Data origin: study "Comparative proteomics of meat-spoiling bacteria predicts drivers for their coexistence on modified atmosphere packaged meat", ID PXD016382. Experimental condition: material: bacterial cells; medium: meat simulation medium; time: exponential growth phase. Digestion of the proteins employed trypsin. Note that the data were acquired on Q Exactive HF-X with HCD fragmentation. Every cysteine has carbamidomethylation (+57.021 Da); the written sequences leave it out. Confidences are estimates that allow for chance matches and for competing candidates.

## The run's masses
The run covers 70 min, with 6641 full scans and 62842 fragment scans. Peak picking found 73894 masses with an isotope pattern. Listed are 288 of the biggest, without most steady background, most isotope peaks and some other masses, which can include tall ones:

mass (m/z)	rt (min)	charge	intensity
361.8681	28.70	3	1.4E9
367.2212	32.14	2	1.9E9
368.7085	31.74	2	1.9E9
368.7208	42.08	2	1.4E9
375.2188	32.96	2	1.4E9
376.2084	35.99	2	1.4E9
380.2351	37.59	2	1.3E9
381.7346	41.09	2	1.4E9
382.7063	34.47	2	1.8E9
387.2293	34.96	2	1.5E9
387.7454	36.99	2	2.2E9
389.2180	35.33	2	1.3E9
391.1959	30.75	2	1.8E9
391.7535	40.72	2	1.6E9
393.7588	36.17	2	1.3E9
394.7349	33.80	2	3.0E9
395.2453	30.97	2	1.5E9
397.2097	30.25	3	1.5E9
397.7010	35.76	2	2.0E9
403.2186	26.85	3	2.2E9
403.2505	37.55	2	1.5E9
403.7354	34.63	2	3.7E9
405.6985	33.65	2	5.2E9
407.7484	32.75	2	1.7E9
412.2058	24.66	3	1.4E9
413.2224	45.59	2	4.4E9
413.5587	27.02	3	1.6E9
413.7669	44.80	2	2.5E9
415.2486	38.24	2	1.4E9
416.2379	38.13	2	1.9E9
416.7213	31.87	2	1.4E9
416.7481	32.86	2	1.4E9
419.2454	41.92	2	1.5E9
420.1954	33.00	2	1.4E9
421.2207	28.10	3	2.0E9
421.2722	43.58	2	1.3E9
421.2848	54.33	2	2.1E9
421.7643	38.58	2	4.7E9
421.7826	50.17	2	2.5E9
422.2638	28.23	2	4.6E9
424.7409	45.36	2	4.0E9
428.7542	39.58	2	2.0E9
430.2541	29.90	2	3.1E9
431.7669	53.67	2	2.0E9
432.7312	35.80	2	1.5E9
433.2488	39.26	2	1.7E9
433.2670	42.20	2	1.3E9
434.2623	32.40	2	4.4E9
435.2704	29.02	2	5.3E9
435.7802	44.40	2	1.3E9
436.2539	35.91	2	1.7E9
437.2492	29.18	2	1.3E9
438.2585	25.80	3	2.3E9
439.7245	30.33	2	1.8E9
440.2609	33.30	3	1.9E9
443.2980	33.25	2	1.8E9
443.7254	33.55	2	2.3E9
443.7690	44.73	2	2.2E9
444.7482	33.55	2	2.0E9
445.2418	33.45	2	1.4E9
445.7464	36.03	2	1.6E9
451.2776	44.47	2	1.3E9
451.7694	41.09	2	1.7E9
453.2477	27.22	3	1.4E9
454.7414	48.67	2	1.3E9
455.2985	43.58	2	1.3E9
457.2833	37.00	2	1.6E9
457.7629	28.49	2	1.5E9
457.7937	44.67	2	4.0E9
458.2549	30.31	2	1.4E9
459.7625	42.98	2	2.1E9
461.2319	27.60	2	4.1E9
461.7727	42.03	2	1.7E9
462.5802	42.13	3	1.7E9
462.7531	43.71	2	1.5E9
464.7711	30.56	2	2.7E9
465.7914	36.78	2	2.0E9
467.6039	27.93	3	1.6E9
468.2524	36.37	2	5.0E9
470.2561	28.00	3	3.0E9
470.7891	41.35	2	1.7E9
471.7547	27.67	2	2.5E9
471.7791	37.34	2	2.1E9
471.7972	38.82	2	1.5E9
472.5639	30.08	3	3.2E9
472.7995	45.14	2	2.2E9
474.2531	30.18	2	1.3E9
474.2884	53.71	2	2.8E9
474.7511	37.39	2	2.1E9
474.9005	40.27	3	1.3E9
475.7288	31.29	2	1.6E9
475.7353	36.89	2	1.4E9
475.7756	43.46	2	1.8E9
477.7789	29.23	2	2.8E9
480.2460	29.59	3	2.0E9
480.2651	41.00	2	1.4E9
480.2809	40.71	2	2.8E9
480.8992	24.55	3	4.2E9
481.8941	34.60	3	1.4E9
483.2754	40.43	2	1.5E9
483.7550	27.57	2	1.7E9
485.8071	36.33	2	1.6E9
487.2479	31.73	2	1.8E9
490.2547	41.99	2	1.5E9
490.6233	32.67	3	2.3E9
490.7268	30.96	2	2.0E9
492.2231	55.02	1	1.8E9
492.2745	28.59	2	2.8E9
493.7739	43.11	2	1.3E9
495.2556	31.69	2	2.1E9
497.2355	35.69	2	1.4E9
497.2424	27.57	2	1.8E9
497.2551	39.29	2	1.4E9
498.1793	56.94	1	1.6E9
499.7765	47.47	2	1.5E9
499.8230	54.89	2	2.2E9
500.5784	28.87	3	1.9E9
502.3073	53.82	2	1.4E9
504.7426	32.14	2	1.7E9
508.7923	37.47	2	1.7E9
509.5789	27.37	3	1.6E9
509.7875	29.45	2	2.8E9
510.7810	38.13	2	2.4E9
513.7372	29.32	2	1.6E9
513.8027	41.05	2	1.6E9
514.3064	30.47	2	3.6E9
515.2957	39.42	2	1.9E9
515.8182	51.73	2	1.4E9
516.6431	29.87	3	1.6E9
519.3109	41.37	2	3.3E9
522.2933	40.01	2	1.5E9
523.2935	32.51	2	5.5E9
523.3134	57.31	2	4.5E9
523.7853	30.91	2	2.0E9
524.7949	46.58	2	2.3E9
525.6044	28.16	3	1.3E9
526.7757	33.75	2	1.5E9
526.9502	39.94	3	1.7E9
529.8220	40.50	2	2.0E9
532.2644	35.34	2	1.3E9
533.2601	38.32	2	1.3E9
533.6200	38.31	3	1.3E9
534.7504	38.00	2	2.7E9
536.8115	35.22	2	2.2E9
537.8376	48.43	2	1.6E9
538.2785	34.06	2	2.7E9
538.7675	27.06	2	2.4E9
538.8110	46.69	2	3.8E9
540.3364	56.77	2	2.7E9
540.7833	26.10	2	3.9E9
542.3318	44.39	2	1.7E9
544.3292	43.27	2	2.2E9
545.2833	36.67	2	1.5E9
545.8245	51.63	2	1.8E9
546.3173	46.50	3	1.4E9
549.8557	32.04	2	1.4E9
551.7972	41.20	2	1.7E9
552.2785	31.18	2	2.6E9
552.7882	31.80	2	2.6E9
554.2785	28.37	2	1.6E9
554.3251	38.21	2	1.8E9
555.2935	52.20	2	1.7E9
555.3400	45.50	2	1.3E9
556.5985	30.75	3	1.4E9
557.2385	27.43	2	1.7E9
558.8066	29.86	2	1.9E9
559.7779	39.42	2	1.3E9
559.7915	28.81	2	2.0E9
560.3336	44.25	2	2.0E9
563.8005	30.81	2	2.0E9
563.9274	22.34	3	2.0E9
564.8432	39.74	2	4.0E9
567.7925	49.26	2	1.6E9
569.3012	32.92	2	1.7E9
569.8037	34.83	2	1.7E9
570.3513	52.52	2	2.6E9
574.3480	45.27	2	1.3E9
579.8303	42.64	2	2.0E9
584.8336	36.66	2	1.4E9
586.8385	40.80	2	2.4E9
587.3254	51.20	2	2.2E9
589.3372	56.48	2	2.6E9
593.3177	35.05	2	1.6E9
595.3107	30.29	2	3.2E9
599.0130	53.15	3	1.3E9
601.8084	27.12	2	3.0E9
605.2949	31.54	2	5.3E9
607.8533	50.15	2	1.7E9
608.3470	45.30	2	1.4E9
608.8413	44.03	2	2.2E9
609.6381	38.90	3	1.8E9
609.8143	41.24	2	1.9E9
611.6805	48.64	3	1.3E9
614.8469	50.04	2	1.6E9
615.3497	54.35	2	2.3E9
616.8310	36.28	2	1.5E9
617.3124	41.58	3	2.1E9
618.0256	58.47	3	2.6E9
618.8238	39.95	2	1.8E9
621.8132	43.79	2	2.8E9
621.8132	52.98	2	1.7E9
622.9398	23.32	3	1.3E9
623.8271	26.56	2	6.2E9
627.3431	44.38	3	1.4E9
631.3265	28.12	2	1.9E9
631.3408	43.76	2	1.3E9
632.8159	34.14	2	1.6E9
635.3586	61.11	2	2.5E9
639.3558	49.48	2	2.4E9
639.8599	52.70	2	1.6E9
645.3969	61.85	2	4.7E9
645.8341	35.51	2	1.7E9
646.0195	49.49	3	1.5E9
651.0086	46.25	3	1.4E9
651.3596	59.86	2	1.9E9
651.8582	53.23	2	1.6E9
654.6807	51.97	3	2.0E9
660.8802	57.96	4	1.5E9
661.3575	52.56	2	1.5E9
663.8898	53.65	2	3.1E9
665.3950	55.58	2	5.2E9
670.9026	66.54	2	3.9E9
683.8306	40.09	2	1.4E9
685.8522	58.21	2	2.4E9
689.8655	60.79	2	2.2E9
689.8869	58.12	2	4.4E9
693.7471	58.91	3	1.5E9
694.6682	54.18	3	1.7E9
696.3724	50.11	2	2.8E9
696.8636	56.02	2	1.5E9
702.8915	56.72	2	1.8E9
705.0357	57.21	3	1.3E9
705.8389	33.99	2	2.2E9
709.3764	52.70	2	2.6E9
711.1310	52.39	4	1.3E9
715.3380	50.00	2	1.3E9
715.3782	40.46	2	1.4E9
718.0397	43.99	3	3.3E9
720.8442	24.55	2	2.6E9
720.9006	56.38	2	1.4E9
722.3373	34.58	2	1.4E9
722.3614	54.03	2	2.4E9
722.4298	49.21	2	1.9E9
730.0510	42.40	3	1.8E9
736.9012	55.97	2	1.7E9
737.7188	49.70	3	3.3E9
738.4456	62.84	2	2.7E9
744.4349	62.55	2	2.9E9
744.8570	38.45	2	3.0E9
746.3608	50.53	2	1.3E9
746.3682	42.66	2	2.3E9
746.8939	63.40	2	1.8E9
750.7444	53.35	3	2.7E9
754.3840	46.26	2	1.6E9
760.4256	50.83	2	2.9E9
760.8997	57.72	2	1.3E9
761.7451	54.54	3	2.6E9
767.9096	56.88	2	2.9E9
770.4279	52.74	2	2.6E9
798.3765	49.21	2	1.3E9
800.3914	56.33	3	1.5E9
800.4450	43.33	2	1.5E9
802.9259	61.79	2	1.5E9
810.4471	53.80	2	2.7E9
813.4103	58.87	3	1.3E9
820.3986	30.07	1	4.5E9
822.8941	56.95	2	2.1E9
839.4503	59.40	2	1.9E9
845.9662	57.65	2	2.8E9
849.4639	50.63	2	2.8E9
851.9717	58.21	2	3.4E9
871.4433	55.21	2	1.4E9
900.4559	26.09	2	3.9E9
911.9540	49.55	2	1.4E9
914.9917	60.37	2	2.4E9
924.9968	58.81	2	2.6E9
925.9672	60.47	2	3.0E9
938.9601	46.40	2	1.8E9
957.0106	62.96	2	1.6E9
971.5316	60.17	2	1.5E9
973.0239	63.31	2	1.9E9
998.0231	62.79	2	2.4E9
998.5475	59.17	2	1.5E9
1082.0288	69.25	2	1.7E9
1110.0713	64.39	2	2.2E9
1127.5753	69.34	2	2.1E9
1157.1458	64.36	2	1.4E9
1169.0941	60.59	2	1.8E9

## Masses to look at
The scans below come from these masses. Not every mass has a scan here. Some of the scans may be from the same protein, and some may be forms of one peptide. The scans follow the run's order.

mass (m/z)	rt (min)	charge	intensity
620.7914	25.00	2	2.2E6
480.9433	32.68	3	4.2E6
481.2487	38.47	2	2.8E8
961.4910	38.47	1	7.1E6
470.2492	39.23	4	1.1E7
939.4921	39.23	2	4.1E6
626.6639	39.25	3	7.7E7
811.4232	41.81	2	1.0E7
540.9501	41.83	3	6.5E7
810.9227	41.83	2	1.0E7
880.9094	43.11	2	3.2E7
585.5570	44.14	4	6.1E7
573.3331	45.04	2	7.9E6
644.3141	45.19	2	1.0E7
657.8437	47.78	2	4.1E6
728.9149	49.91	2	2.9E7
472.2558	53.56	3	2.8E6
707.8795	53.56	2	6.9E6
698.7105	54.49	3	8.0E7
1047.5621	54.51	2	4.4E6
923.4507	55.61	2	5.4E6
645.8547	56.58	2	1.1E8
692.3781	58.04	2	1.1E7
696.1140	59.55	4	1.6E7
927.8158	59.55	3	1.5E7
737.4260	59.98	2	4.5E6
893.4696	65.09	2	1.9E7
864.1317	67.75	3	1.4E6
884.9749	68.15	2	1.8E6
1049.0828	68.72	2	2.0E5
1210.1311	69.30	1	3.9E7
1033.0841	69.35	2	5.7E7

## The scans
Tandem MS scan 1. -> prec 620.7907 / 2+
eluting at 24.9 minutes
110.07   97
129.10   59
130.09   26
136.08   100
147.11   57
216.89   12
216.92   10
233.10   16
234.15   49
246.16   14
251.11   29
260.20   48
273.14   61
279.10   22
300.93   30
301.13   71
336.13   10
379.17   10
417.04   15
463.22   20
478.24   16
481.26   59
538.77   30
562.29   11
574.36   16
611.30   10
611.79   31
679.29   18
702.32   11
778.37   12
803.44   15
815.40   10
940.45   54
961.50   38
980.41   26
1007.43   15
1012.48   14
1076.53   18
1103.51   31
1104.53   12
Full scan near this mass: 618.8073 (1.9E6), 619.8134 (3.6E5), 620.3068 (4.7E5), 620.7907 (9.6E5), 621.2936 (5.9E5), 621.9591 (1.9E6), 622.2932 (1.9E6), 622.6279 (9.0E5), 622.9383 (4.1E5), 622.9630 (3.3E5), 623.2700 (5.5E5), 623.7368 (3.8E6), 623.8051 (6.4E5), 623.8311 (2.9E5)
Top candidate: HYSQYVNDSK (high)
Fragment assignments: 110.07 [imm H], 129.10 [y1-H2O], 130.09 [y1-NH3], 136.08 [imm Y], 147.11 [y1], 233.10 [int(YS-H2O)], 234.15 [y2], 251.11 [int(YS)], 273.14 [a2], 301.13 [b2], 463.22 [y4], 478.24 [int(SQYV)], 562.29 [y5], 679.29 [b5], 778.37 [b6], 940.45 [y8], 1007.43 [b8], 1103.51 [y9]

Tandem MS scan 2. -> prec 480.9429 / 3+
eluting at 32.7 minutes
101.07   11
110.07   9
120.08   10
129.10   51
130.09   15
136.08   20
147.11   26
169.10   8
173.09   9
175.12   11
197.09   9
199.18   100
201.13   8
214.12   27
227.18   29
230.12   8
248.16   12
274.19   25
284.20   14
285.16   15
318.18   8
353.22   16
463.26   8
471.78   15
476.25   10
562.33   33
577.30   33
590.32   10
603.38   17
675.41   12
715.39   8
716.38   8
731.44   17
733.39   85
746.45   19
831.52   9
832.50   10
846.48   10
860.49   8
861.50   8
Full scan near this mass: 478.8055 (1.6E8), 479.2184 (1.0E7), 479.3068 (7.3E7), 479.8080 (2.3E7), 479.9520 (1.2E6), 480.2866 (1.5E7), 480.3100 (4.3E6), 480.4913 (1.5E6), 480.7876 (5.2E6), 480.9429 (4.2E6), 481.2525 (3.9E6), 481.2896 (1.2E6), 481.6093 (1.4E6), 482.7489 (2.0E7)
Top candidate: no reliable match

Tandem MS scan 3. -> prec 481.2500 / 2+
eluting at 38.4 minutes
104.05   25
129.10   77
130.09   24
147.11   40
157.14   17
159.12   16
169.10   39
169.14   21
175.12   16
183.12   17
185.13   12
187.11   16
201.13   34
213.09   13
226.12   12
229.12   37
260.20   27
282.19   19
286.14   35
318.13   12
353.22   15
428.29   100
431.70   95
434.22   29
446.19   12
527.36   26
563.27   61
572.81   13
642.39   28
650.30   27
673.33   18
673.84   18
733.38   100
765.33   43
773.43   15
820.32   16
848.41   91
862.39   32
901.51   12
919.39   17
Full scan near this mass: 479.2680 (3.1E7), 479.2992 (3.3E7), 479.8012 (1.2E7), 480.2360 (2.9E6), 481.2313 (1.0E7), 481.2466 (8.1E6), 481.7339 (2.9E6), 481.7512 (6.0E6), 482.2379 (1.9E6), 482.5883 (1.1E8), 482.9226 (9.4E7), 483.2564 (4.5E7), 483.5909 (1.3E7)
Top candidate: IDGLEVCR (high)
Fragment assignments: 175.12 [y1], 201.13 [a2], 229.12 [b2], 286.14 [b3], 318.13 [y2-NH3], 434.22 [y3], 563.27 [y4], 733.38 [y6], 848.41 [y7]

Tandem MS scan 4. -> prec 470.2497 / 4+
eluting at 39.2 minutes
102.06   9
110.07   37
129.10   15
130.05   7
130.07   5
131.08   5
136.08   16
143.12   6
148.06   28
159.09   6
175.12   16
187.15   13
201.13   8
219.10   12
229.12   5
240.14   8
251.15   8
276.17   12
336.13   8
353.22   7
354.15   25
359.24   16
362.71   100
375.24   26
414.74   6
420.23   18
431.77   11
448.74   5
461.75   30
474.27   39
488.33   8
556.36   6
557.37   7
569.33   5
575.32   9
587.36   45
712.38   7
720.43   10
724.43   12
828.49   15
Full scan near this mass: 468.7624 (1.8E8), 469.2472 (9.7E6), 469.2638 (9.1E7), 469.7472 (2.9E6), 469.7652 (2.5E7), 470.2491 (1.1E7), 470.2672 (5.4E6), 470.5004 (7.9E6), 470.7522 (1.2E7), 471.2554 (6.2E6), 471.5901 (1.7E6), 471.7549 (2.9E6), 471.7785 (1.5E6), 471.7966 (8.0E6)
Top candidate: EKIEDNPSHPGWLVTR (fairly high)
Fragment assignments: 102.06 [a1], 110.07 [imm H], 159.09 [imm W], 175.12 [y1], 240.14 [b2-H2O], 276.17 [y2], 353.22 [b3-H2O], 375.24 [y3], 414.74 [y7++], 474.27 [y8-H2O++], 488.33 [y4], 575.32 [y10++], 828.49 [y7]

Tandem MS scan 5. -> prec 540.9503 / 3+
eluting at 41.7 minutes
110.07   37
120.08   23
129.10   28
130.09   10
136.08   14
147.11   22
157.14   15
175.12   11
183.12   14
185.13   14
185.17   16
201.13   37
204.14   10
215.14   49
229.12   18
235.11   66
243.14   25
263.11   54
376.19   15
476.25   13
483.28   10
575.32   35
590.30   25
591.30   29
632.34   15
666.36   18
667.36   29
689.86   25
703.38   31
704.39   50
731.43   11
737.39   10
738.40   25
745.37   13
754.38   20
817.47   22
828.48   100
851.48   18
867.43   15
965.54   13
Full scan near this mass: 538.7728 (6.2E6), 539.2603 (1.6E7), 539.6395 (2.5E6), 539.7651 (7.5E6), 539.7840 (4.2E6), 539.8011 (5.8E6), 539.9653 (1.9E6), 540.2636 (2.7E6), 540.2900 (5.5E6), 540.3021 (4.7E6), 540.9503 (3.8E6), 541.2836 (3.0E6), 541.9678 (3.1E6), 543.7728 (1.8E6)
Against scan 4, this peptide measures about 257.14 Da lighter. Recurring here: that scan's y1, y7 and y10++.
Top candidate: IEDNPSHPGWLVTR (high)
Fragment assignments: 110.07 [imm H], 175.12 [y1], 215.14 [a2], 243.14 [b2], 483.28 [y8++], 575.32 [y10++], 632.34 [y11++], 689.86 [y12++], 731.43 [y6], 745.37 [y13-H2O++], 754.38 [y13++], 828.48 [y7], 965.54 [y8]
Another precursor seems to contribute: DFILNGSQGK, 2+, precursor 539.79. Ions: 147.11 [y1], 204.14 [y2], 263.11 [b2], 376.19 [b3], 476.25 [y5], 590.30 [y6], 703.38 [y7]

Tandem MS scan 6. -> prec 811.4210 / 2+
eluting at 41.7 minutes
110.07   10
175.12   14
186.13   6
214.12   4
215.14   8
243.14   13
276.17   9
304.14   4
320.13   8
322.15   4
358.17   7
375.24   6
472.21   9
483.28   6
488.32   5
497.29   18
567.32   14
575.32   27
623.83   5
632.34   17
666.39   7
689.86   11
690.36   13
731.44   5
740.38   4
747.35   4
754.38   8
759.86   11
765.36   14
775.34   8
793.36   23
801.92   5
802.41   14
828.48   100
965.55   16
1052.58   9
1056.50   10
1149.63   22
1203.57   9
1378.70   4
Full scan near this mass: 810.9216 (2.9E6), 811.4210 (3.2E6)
Top candidate: IEDNPSHPGWLVTR with an M+1 precursor (high)
Fragment assignments: 110.07 [imm H], 175.12 [y1], 215.14 [a2], 243.14 [b2], 276.17 [y2], 322.15 [int(PSH)], 358.17 [b3], 375.24 [y3], 472.21 [b4], 483.28 [y8++], 488.32 [y4], 575.32 [y10++], 623.83 [y11-NH3++], 632.34 [y11++], 689.86 [y12++], 690.36 [y12++ isotope], 731.44 [y6], 754.38 [y13++], 765.36 [a7], 775.34 [b7-H2O], 793.36 [b7], 801.92 [precursor-H2O++], 802.41 [precursor-NH3++], 828.48 [y7], 965.55 [y8], 1052.58 [y9], 1149.63 [y10], 1378.70 [y12]

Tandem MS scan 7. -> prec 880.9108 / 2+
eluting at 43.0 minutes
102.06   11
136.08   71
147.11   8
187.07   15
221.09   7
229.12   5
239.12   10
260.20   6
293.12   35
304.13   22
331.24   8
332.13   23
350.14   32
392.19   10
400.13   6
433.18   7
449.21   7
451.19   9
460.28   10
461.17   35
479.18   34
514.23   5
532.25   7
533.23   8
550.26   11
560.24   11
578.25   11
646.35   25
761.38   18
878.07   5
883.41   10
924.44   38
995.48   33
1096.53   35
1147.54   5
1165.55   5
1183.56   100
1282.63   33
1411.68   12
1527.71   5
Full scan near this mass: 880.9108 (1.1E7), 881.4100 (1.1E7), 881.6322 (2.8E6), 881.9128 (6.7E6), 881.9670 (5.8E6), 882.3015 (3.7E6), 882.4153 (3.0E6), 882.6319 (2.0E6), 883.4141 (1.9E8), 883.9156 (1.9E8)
Top candidate: EGYEVSTAYDGEEALK (high)
Fragment assignments: 102.06 [a1], 136.08 [imm Y], 147.11 [y1], 187.07 [b2], 221.09 [int(GY)], 229.12 [int(EV)], 260.20 [y2], 293.12 [int(YE)], 331.24 [y3], 332.13 [b3-H2O], 350.14 [b3], 392.19 [int(YEV)], 449.21 [int(GYEV)], 451.19 [a4], 460.28 [y4], 461.17 [b4-H2O], 479.18 [b4], 550.26 [a5], 560.24 [b5-H2O], 578.25 [b5], 646.35 [y6], 761.38 [y7], 924.44 [y8], 995.48 [y9], 1096.53 [y10], 1165.55 [y11-H2O], 1183.56 [y11], 1282.63 [y12], 1411.68 [y13]

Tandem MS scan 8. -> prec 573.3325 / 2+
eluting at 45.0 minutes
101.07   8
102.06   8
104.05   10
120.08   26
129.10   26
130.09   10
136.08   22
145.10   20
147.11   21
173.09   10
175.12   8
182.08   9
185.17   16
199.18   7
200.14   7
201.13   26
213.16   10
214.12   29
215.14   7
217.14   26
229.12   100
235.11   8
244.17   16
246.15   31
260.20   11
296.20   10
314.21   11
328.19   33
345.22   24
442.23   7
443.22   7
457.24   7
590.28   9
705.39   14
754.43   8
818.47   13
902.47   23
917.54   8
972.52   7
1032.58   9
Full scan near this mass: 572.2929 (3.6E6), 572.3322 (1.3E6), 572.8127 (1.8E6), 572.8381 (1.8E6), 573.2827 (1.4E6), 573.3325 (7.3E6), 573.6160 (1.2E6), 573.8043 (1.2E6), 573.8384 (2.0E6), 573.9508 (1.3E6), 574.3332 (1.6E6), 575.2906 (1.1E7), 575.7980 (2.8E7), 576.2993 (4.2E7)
Top candidate: IDVLTNTIEK (fairly high)
Fragment assignments: 102.06 [imm E], 129.10 [y1-H2O], 130.09 [y1-NH3], 147.11 [y1], 201.13 [a2], 229.12 [b2], 296.20 [int(VLT-H2O)], 314.21 [int(VLT)], 328.19 [b3], 705.39 [y6], 818.47 [y7], 917.54 [y8], 1032.58 [y9]

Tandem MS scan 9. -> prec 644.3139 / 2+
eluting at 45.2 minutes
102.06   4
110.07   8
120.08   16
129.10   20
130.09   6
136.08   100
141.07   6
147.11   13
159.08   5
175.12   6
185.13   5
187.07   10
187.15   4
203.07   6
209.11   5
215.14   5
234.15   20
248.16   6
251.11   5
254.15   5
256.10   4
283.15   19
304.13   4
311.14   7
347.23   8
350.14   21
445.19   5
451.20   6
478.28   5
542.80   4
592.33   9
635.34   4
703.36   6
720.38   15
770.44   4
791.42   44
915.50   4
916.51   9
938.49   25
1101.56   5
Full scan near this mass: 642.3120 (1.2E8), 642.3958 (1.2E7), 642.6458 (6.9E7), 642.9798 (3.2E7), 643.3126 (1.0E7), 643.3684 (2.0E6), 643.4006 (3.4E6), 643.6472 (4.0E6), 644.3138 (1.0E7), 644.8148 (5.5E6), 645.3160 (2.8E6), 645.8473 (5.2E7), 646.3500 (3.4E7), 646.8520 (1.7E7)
Top candidate: ADYFAQNMISK (high)
Fragment assignments: 120.08 [imm F], 129.10 [y1-H2O], 130.09 [y1-NH3], 136.08 [imm Y], 147.11 [y1], 159.08 [a2], 187.07 [b2], 234.15 [y2], 283.15 [int(YF-CO)], 311.14 [int(YF)], 347.23 [y3], 350.14 [b3], 445.19 [int(AQNM)], 478.28 [y4], 703.36 [y6-NH3], 720.38 [y6], 791.42 [y7], 938.49 [y8], 1101.56 [y9]

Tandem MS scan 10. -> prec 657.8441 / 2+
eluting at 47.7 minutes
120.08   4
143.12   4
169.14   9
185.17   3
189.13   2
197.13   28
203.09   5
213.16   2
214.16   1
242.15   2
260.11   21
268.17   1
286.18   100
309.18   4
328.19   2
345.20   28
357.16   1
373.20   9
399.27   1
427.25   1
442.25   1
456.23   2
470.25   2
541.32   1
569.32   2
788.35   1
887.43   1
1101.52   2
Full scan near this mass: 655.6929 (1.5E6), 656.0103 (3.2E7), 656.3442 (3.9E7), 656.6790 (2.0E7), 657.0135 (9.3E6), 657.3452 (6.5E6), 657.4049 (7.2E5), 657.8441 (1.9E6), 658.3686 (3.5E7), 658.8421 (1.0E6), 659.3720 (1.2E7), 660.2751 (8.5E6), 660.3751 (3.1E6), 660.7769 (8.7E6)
Top candidate: VLDVVAEYDYK with an M+1 precursor (medium)
Fragment assignments: 185.17 [a2], 213.16 [b2], 328.19 [b3], 788.35 [y6], 887.43 [y7], 1101.52 [y9]

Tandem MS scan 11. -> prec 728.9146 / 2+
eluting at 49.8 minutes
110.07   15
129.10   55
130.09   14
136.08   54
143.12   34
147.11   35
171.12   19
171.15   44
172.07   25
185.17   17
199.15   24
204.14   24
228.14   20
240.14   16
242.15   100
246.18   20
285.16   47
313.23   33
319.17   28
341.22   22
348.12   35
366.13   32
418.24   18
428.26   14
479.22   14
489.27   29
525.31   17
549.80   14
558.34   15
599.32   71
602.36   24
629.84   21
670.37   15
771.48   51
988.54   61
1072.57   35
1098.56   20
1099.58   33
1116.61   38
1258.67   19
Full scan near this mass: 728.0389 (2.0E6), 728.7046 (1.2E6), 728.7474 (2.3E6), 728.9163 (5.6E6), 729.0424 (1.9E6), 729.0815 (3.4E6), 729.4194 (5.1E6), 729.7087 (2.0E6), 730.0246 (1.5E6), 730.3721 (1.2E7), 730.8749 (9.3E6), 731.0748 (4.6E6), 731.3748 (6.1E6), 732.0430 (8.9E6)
Top candidate: VVDDEKPISDIVK (medium)
Fragment assignments: 129.10 [y1-H2O], 130.09 [y1-NH3], 147.11 [y1], 171.15 [a2], 199.15 [b2], 246.18 [y2], 629.84 [y11++], 670.37 [y12-H2O++], 771.48 [y7], 1258.67 [y11]

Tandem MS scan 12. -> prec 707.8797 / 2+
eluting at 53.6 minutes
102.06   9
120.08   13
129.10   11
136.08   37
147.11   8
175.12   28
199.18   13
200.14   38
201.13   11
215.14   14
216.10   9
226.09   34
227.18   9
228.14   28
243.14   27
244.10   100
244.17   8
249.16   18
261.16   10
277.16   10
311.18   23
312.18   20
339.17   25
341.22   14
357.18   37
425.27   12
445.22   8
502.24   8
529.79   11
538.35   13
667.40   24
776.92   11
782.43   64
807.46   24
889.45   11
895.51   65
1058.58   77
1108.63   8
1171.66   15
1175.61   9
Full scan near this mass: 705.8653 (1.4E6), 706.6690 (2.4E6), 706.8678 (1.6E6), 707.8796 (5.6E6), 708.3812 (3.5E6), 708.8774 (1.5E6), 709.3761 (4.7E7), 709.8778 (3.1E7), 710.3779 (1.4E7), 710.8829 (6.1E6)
Top candidate: ENIYIDELLHR (high)
Fragment assignments: 102.06 [a1], 136.08 [imm Y], 175.12 [y1], 199.18 [int(LL-CO)], 200.14 [int(NI-CO)], 215.14 [int(EL-CO)], 216.10 [a2], 226.09 [b2-H2O], 227.18 [int(LL)], 228.14 [int(NI)], 243.14 [int(EL)], 244.10 [b2], 249.16 [int(IY-CO)], 277.16 [int(IY)], 312.18 [y2], 339.17 [b3-H2O], 357.18 [b3], 425.27 [y3], 502.24 [b4-H2O], 529.79 [y8++], 538.35 [y4], 667.40 [y5], 782.43 [y6], 895.51 [y7], 1058.58 [y8], 1171.66 [y9]

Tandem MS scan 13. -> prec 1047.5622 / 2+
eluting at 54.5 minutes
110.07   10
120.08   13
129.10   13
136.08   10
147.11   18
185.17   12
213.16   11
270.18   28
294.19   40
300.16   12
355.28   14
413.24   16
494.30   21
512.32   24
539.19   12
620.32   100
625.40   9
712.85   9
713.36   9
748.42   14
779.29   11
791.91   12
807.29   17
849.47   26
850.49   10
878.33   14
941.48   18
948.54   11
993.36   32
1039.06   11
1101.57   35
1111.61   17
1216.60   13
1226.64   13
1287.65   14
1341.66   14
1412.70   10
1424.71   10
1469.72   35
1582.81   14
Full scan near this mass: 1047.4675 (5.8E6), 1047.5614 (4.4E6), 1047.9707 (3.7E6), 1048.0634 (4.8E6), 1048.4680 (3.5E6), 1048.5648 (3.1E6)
Top candidate: VLGLELGADDYVTKPFSNR (high)
Fragment assignments: 120.08 [imm F], 136.08 [imm Y], 185.17 [a2], 213.16 [b2], 270.18 [b3], 300.16 [int(GLE)], 413.24 [int(LGLE)], 494.30 [b5-H2O], 512.32 [b5], 620.32 [y5], 625.40 [b6], 748.42 [y6], 791.91 [y14++], 849.47 [y7], 850.49 [b9-H2O], 941.48 [y17++], 948.54 [y8], 1039.06 [precursor-NH3++], 1111.61 [y9], 1226.64 [y10], 1341.66 [y11], 1412.70 [y12], 1469.72 [y13], 1582.81 [y14]

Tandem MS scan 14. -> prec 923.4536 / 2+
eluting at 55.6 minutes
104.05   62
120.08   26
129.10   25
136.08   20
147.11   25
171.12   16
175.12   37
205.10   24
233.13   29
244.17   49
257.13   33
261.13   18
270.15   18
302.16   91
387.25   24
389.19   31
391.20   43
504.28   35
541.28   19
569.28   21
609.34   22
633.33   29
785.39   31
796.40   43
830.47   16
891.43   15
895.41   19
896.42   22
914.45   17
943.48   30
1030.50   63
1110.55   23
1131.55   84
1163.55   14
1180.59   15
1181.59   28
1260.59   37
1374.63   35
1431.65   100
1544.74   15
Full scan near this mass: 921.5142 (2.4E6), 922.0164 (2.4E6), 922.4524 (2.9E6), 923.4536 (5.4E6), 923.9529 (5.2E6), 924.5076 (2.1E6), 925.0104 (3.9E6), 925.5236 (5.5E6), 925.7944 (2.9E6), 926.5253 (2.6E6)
Top candidate: IGMLGNETSFYEITDR (high)
Fragment assignments: 104.05 [imm M], 120.08 [imm F], 136.08 [imm Y], 171.12 [b2], 175.12 [y1], 302.16 [b3], 391.20 [y3], 504.28 [y4], 569.28 [b6-NH3], 633.33 [y5], 796.40 [y6], 914.45 [precursor-H2O++], 1030.50 [y8], 1131.55 [y9], 1260.59 [y10], 1374.63 [y11], 1431.65 [y12], 1544.74 [y13]

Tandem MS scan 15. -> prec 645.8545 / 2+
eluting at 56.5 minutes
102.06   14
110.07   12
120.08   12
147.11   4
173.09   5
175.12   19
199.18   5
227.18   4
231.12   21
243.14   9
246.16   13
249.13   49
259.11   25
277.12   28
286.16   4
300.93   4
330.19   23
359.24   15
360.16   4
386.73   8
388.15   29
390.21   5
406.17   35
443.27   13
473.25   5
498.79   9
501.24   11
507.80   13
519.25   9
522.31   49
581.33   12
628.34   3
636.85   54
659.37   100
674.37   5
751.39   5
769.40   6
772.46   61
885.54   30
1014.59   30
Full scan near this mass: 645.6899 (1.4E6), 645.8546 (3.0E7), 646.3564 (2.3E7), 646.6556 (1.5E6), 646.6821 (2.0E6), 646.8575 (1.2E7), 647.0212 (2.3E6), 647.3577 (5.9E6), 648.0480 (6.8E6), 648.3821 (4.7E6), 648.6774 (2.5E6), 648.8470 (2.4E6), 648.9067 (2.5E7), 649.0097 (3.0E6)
Top candidate: EFELLHYLAR (high)
Fragment assignments: 102.06 [a1], 110.07 [imm H], 120.08 [imm F], 175.12 [y1], 199.18 [int(LL-CO)], 227.18 [int(LL)], 243.14 [int(EL)], 246.16 [y2], 249.13 [a2], 259.11 [b2-H2O], 277.12 [b2], 330.19 [y5++], 359.24 [y3], 386.73 [y6++], 388.15 [b3-H2O], 390.21 [int(FEL)], 406.17 [b3], 443.27 [y7++], 498.79 [y8-H2O++], 501.24 [b4-H2O], 507.80 [y8++], 519.25 [b4], 522.31 [y4], 581.33 [y9++], 636.85 [precursor-H2O++], 659.37 [y5], 751.39 [b6-H2O], 769.40 [b6], 772.46 [y6], 885.54 [y7], 1014.59 [y8]

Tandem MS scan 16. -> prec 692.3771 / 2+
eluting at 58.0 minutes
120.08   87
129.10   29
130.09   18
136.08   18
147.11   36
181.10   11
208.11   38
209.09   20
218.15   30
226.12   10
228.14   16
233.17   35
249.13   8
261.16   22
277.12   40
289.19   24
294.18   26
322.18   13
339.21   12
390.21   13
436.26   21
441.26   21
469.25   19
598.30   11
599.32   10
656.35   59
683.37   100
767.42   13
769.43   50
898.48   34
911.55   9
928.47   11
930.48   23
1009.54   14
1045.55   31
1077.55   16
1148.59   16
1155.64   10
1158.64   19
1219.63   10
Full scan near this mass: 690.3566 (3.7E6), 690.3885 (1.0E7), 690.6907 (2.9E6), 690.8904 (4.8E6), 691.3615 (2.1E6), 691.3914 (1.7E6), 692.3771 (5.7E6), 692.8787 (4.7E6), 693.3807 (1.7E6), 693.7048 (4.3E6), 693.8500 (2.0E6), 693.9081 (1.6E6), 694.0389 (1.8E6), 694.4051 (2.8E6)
Top candidate: QPIFEIGYFAAK (high)
Fragment assignments: 120.08 [imm F], 129.10 [y1-H2O], 130.09 [y1-NH3], 136.08 [imm Y], 147.11 [y1], 208.11 [b2-H2O], 209.09 [b2-NH3], 218.15 [y2], 226.12 [b2], 233.17 [int(IF-CO)], 249.13 [int(FE-CO)], 261.16 [int(IF)], 277.12 [int(FE)], 289.19 [y3], 322.18 [b3-NH3], 339.21 [b3], 390.21 [int(IFE)], 436.26 [y4], 469.25 [b4-NH3], 598.30 [b5-NH3], 599.32 [y5], 656.35 [y6], 683.37 [precursor-H2O++], 767.42 [b7-H2O], 769.43 [y7], 898.48 [y8], 930.48 [b8-H2O], 1045.55 [y9], 1077.55 [b9-H2O], 1148.59 [b10-H2O], 1158.64 [y10], 1219.63 [b11-H2O]

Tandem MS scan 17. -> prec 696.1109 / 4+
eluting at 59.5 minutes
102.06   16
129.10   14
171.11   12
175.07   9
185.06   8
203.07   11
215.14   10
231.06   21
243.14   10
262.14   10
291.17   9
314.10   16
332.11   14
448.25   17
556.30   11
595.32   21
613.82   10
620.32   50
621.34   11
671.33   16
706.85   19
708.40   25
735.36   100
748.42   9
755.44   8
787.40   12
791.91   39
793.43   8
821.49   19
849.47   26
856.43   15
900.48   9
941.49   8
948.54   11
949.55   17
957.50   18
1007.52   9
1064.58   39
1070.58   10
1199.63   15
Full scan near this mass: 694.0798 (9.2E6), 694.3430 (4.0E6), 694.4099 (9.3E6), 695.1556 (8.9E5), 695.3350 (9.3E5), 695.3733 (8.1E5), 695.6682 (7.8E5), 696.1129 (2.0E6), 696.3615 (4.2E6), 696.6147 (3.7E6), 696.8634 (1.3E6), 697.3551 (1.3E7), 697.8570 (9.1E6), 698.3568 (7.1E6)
Relative to scan 13, the neutral mass is about 687.30 Da heavier. Recurring here: that scan's y5, y6, y7, y8, y14++ and y17++. Moved by the same mass: that scan's b2 to 900.48 (b8 here), b3 to 957.50 (b9 here), b5 to 1199.63 (b11 here).
Top candidate: DSEIDKVLGLELGADDYVTKPFSNR (high)
Fragment assignments: 102.06 [imm E], 171.11 [int(LG)], 175.07 [a2], 185.06 [b2-H2O], 203.07 [b2], 215.14 [int(EI-CO)], 231.06 [int(DD)], 243.14 [int(EI)], 314.10 [b3-H2O], 332.11 [b3], 556.30 [y9++], 613.82 [y10++], 620.32 [y5], 671.33 [y11++], 706.85 [y12++], 735.36 [y13++], 748.42 [y6], 787.40 [b7], 791.91 [y14++], 849.47 [y7], 856.43 [y15++], 900.48 [b8], 941.49 [y17++], 948.54 [y8], 957.50 [b9], 1070.58 [b10], 1199.63 [b11]

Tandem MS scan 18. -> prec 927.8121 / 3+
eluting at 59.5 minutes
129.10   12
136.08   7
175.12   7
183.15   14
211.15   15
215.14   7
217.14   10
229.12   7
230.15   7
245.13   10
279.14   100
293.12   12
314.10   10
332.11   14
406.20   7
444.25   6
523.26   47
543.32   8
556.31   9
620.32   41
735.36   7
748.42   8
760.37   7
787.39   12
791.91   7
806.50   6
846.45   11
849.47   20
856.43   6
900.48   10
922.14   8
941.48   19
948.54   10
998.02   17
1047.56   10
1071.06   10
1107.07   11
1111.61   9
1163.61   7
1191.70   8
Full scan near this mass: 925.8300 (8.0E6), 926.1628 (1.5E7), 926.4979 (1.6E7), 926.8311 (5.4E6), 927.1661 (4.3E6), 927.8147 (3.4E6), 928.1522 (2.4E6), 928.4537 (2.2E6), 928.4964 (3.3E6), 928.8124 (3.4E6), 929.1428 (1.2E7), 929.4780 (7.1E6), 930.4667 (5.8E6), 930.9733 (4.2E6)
Same neutral mass as scan 17, in a different charge state and at about the same time. Shared peaks include that scan's y6, y7, y8, y9++, y13++, y14++, y15++ and y17++.
Top candidate: DSEIDKVLGLELGADDYVTKPFSNR (high)
Fragment assignments: 136.08 [imm Y], 175.12 [y1], 217.14 [int(PF-CO)], 229.12 [int(ID)], 230.15 [int(TK)], 245.13 [int(PF)], 314.10 [b3-H2O], 332.11 [b3], 556.31 [y9++], 620.32 [y5], 735.36 [y13++], 748.42 [y6], 787.39 [b7], 791.91 [y14++], 849.47 [y7], 856.43 [y15++], 900.48 [b8], 922.14 [precursor-NH3+++], 941.48 [y17++], 948.54 [y8], 998.02 [y18++], 1047.56 [y19++], 1111.61 [y9]

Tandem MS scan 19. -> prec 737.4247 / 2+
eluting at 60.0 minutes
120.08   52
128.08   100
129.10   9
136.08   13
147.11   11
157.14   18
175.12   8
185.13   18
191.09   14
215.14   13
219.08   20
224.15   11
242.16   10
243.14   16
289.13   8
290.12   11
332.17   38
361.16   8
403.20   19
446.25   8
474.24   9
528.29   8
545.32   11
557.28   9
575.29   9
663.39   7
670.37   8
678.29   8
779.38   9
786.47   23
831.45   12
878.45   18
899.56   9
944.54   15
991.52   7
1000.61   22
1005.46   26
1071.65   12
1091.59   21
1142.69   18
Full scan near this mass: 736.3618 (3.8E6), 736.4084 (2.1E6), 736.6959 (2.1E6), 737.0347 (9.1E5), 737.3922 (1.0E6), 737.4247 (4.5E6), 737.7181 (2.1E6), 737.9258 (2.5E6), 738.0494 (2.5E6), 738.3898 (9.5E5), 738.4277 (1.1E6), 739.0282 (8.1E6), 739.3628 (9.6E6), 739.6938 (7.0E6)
Top candidate: ATVMATLQNLKQR (fairly high)
Fragment assignments: 175.12 [y1], 403.20 [b4], 446.25 [a5], 474.24 [b5], 557.28 [b6-H2O], 575.29 [b6], 670.37 [b7-H2O], 786.47 [y6], 899.56 [y7], 1000.61 [y8], 1071.65 [y9]

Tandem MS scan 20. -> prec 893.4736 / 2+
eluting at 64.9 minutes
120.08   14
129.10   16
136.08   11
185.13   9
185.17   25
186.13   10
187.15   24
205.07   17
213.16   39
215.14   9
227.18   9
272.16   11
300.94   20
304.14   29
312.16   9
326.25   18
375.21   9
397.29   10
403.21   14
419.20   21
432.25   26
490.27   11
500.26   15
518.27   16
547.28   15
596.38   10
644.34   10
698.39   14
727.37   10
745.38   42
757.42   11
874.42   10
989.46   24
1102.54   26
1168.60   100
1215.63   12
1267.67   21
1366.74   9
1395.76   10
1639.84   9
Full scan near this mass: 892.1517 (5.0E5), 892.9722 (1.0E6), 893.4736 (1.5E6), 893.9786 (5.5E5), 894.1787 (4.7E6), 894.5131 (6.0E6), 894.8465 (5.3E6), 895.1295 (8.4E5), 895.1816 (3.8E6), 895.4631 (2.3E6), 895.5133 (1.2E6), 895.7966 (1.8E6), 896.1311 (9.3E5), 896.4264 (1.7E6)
Top candidate: TIGM(ox)VVPDVTDLFFSK with an M+1 precursor (fairly high)
Fragment assignments: 120.08 [imm F], 129.10 [y1-H2O], 187.15 [a2], 215.14 [b2], 272.16 [b3], 304.14 [int(GM(ox)V)], 312.16 [int(VPD)], 403.21 [int(GM(ox)VV)], 419.20 [b4], 490.27 [a5], 500.26 [b5-H2O], 518.27 [b5], 1168.60 [y10], 1267.67 [y11], 1366.74 [y12]

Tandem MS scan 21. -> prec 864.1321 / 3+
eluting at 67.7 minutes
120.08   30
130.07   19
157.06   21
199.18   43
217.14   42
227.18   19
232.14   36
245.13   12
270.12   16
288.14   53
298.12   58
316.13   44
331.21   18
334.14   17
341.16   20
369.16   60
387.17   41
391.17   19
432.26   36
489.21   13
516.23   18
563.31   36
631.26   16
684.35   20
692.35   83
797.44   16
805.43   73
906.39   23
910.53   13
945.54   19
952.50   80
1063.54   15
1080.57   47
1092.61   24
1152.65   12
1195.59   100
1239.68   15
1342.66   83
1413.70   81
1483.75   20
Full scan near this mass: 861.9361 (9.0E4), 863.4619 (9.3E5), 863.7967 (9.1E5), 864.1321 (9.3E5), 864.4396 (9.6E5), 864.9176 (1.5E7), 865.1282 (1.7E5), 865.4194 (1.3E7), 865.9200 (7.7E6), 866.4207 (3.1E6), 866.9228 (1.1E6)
Top candidate: LITNEFQGAYEAVELLINQGHTK with an M+2 precursor (low)
Fragment assignments: 120.08 [imm F], 199.18 [a2], 227.18 [b2], 684.35 [y6], 797.44 [y7], 910.53 [y8], 1152.65 [y10]

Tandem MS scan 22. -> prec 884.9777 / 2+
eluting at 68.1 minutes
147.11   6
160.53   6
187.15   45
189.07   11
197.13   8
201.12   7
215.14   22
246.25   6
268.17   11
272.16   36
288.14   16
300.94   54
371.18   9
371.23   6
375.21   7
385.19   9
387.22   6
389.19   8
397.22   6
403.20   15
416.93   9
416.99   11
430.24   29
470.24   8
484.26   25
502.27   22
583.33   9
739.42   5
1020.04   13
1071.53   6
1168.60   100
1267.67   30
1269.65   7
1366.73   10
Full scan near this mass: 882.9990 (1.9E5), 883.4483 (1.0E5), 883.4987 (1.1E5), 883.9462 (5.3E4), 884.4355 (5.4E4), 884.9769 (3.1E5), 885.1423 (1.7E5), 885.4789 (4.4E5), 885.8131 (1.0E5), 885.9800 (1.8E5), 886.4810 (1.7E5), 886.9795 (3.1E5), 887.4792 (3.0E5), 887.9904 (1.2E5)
Top candidate: TIGMVVPDVTDLFFSK (fairly high)
Fragment assignments: 147.11 [y1], 187.15 [a2], 189.07 [int(GM)], 197.13 [b2-H2O], 201.12 [int(VT)], 215.14 [b2], 272.16 [b3], 288.14 [int(GMV)], 375.21 [a4], 385.19 [b4-H2O], 403.20 [b4], 470.24 [y8-NH3++], 484.26 [b5-H2O], 502.27 [b5], 583.33 [b6-H2O], 1168.60 [y10], 1267.67 [y11], 1366.73 [y12]

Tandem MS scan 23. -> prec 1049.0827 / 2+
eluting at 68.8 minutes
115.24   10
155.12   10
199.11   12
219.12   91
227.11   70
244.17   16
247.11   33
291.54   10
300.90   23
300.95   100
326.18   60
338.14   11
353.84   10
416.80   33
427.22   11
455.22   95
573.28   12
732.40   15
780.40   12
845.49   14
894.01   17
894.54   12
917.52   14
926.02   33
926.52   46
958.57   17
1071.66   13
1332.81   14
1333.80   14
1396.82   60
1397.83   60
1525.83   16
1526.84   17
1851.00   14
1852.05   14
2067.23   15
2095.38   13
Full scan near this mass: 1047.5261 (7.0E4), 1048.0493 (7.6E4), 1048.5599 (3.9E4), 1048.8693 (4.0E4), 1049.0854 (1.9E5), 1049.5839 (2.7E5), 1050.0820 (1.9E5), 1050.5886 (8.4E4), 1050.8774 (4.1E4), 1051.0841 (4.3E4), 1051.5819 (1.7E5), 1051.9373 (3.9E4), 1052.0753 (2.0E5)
Top candidate: M(ox)VPEVEPDLIILDLM(ox)LPK (fairly high)
Fragment assignments: 219.12 [a2], 244.17 [y2], 247.11 [b2], 326.18 [int(VPE)], 455.22 [int(PEVE)], 732.40 [y6], 845.49 [y7], 917.52 [y16-NH3++], 926.02 [y16++], 926.52 [y16++ isotope], 958.57 [y8], 1071.66 [y9], 1396.82 [y12], 1397.83 [y12 isotope]

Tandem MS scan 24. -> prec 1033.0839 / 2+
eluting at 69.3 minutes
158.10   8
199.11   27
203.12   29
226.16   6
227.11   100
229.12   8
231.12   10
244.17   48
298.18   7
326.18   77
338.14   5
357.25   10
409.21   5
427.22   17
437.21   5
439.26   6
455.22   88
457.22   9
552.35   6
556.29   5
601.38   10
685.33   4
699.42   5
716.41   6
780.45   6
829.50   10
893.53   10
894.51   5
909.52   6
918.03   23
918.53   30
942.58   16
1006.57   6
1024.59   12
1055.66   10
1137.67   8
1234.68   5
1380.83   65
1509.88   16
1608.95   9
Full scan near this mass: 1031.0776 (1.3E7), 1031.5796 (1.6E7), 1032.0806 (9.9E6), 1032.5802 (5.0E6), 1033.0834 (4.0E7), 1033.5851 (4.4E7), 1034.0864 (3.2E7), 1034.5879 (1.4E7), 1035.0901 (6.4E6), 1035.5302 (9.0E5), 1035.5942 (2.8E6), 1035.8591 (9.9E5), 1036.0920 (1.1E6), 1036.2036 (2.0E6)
Top candidate: MVPEVEPDLIILDLMLPK (high)
Fragment assignments: 203.12 [a2], 226.16 [y2-H2O], 231.12 [b2], 244.17 [y2], 326.18 [int(VPE)], 357.25 [y3], 439.26 [int(PDLI)], 455.22 [int(PEVE)], 457.22 [b4], 552.35 [int(PDLII)], 556.29 [b5], 601.38 [y5], 685.33 [b6], 716.41 [y6], 829.50 [y7], 909.52 [y16-NH3++], 918.03 [y16++], 918.53 [y16++ isotope], 942.58 [y8], 1055.66 [y9], 1380.83 [y12], 1509.88 [y13], 1608.95 [y14]

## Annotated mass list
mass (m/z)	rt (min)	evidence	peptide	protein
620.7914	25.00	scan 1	HYSQYVNDSK	HTH merR-type domain-containing protein (A0AAW9K2X5)
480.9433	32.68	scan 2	unlabelled	-
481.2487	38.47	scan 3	IDGLEVCR	yycF
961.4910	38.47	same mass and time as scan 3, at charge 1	IDGLEVCR	yycF
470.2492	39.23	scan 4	EKIEDNPSHPGWLVTR	yycF
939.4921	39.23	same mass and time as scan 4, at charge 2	EKIEDNPSHPGWLVTR	yycF
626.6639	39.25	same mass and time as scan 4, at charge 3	EKIEDNPSHPGWLVTR	yycF
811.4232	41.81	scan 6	IEDNPSHPGWLVTR with an M+1 precursor	yycF
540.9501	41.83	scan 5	IEDNPSHPGWLVTR	yycF
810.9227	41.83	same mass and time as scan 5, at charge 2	IEDNPSHPGWLVTR	yycF
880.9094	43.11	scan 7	EGYEVSTAYDGEEALK	yycF
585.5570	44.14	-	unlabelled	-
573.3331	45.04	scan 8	IDVLTNTIEK	HTH merR-type domain-containing protein (A0AAW9K2X5)
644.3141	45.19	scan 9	ADYFAQNMISK	LacI family DNA-binding transcriptional regulator (A0AAW9K5B4)
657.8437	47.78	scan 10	VLDVVAEYDYK with an M+1 precursor (uncertain)	LacI family DNA-binding transcriptional regulator (A0AAW9K5B4), if the peptide is right
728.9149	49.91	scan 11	VVDDEKPISDIVK (uncertain)	yycF, if the peptide is right
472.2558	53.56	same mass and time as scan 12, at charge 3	ENIYIDELLHR	LacI family DNA-binding transcriptional regulator (A0AAW9K5B4)
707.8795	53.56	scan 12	ENIYIDELLHR	LacI family DNA-binding transcriptional regulator (A0AAW9K5B4)
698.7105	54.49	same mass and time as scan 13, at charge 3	VLGLELGADDYVTKPFSNR	yycF
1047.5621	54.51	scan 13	VLGLELGADDYVTKPFSNR	yycF
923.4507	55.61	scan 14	IGMLGNETSFYEITDR	LacI family DNA-binding transcriptional regulator (A0AAW9K5B4)
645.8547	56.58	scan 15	EFELLHYLAR	yycF
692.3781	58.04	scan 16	QPIFEIGYFAAK	LacI family DNA-binding transcriptional regulator (A0AAW9K5B4)
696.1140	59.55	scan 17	DSEIDKVLGLELGADDYVTKPFSNR	yycF
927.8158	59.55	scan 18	DSEIDKVLGLELGADDYVTKPFSNR	yycF
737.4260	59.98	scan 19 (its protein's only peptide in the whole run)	ATVMATLQNLKQR	Energy-coupling factor transporter ATPase (A0AB35G0A7) (rests on one peptide)
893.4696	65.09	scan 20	TIGM(ox)VVPDVTDLFFSK with an M+1 precursor	LacI family DNA-binding transcriptional regulator (A0AAW9K5B4)
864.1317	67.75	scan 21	LITNEFQGAYEAVELLINQGHTK with an M+2 precursor (uncertain)	LacI family DNA-binding transcriptional regulator (A0AAW9K5B4), if the peptide is right
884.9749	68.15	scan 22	TIGMVVPDVTDLFFSK	LacI family DNA-binding transcriptional regulator (A0AAW9K5B4)
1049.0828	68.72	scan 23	M(ox)VPEVEPDLIILDLM(ox)LPK	yycF
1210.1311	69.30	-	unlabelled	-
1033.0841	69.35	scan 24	MVPEVEPDLIILDLMLPK	yycF

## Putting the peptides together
- Scans 1 and 8: 2 peptides of HTH merR-type domain-containing protein (RAK27_03865, A0AAW9K2X5). These scans cover residues 118-127 and 244-253 of its 298 residues.
- Scans 3, 4, 5, 6, 7, 13, 15, 17, 18, 23 and 24: 8 peptides of Transcriptional regulatory protein WalR (yycF, A0AAW9JW43). These scans cover residues 24-65, 82-106, 162-171 and 207-222 of its 235 residues. Scan 11 may belong here too.
- Scans 9, 12, 14, 16, 20 and 22: 5 peptides of LacI family DNA-binding transcriptional regulator (RAK27_09370, A0AAW9K5B4). These scans cover residues 49-59, 63-78, 106-116, 183-198 and 292-303 of its 335 residues. Scans 10 and 21 may belong here too.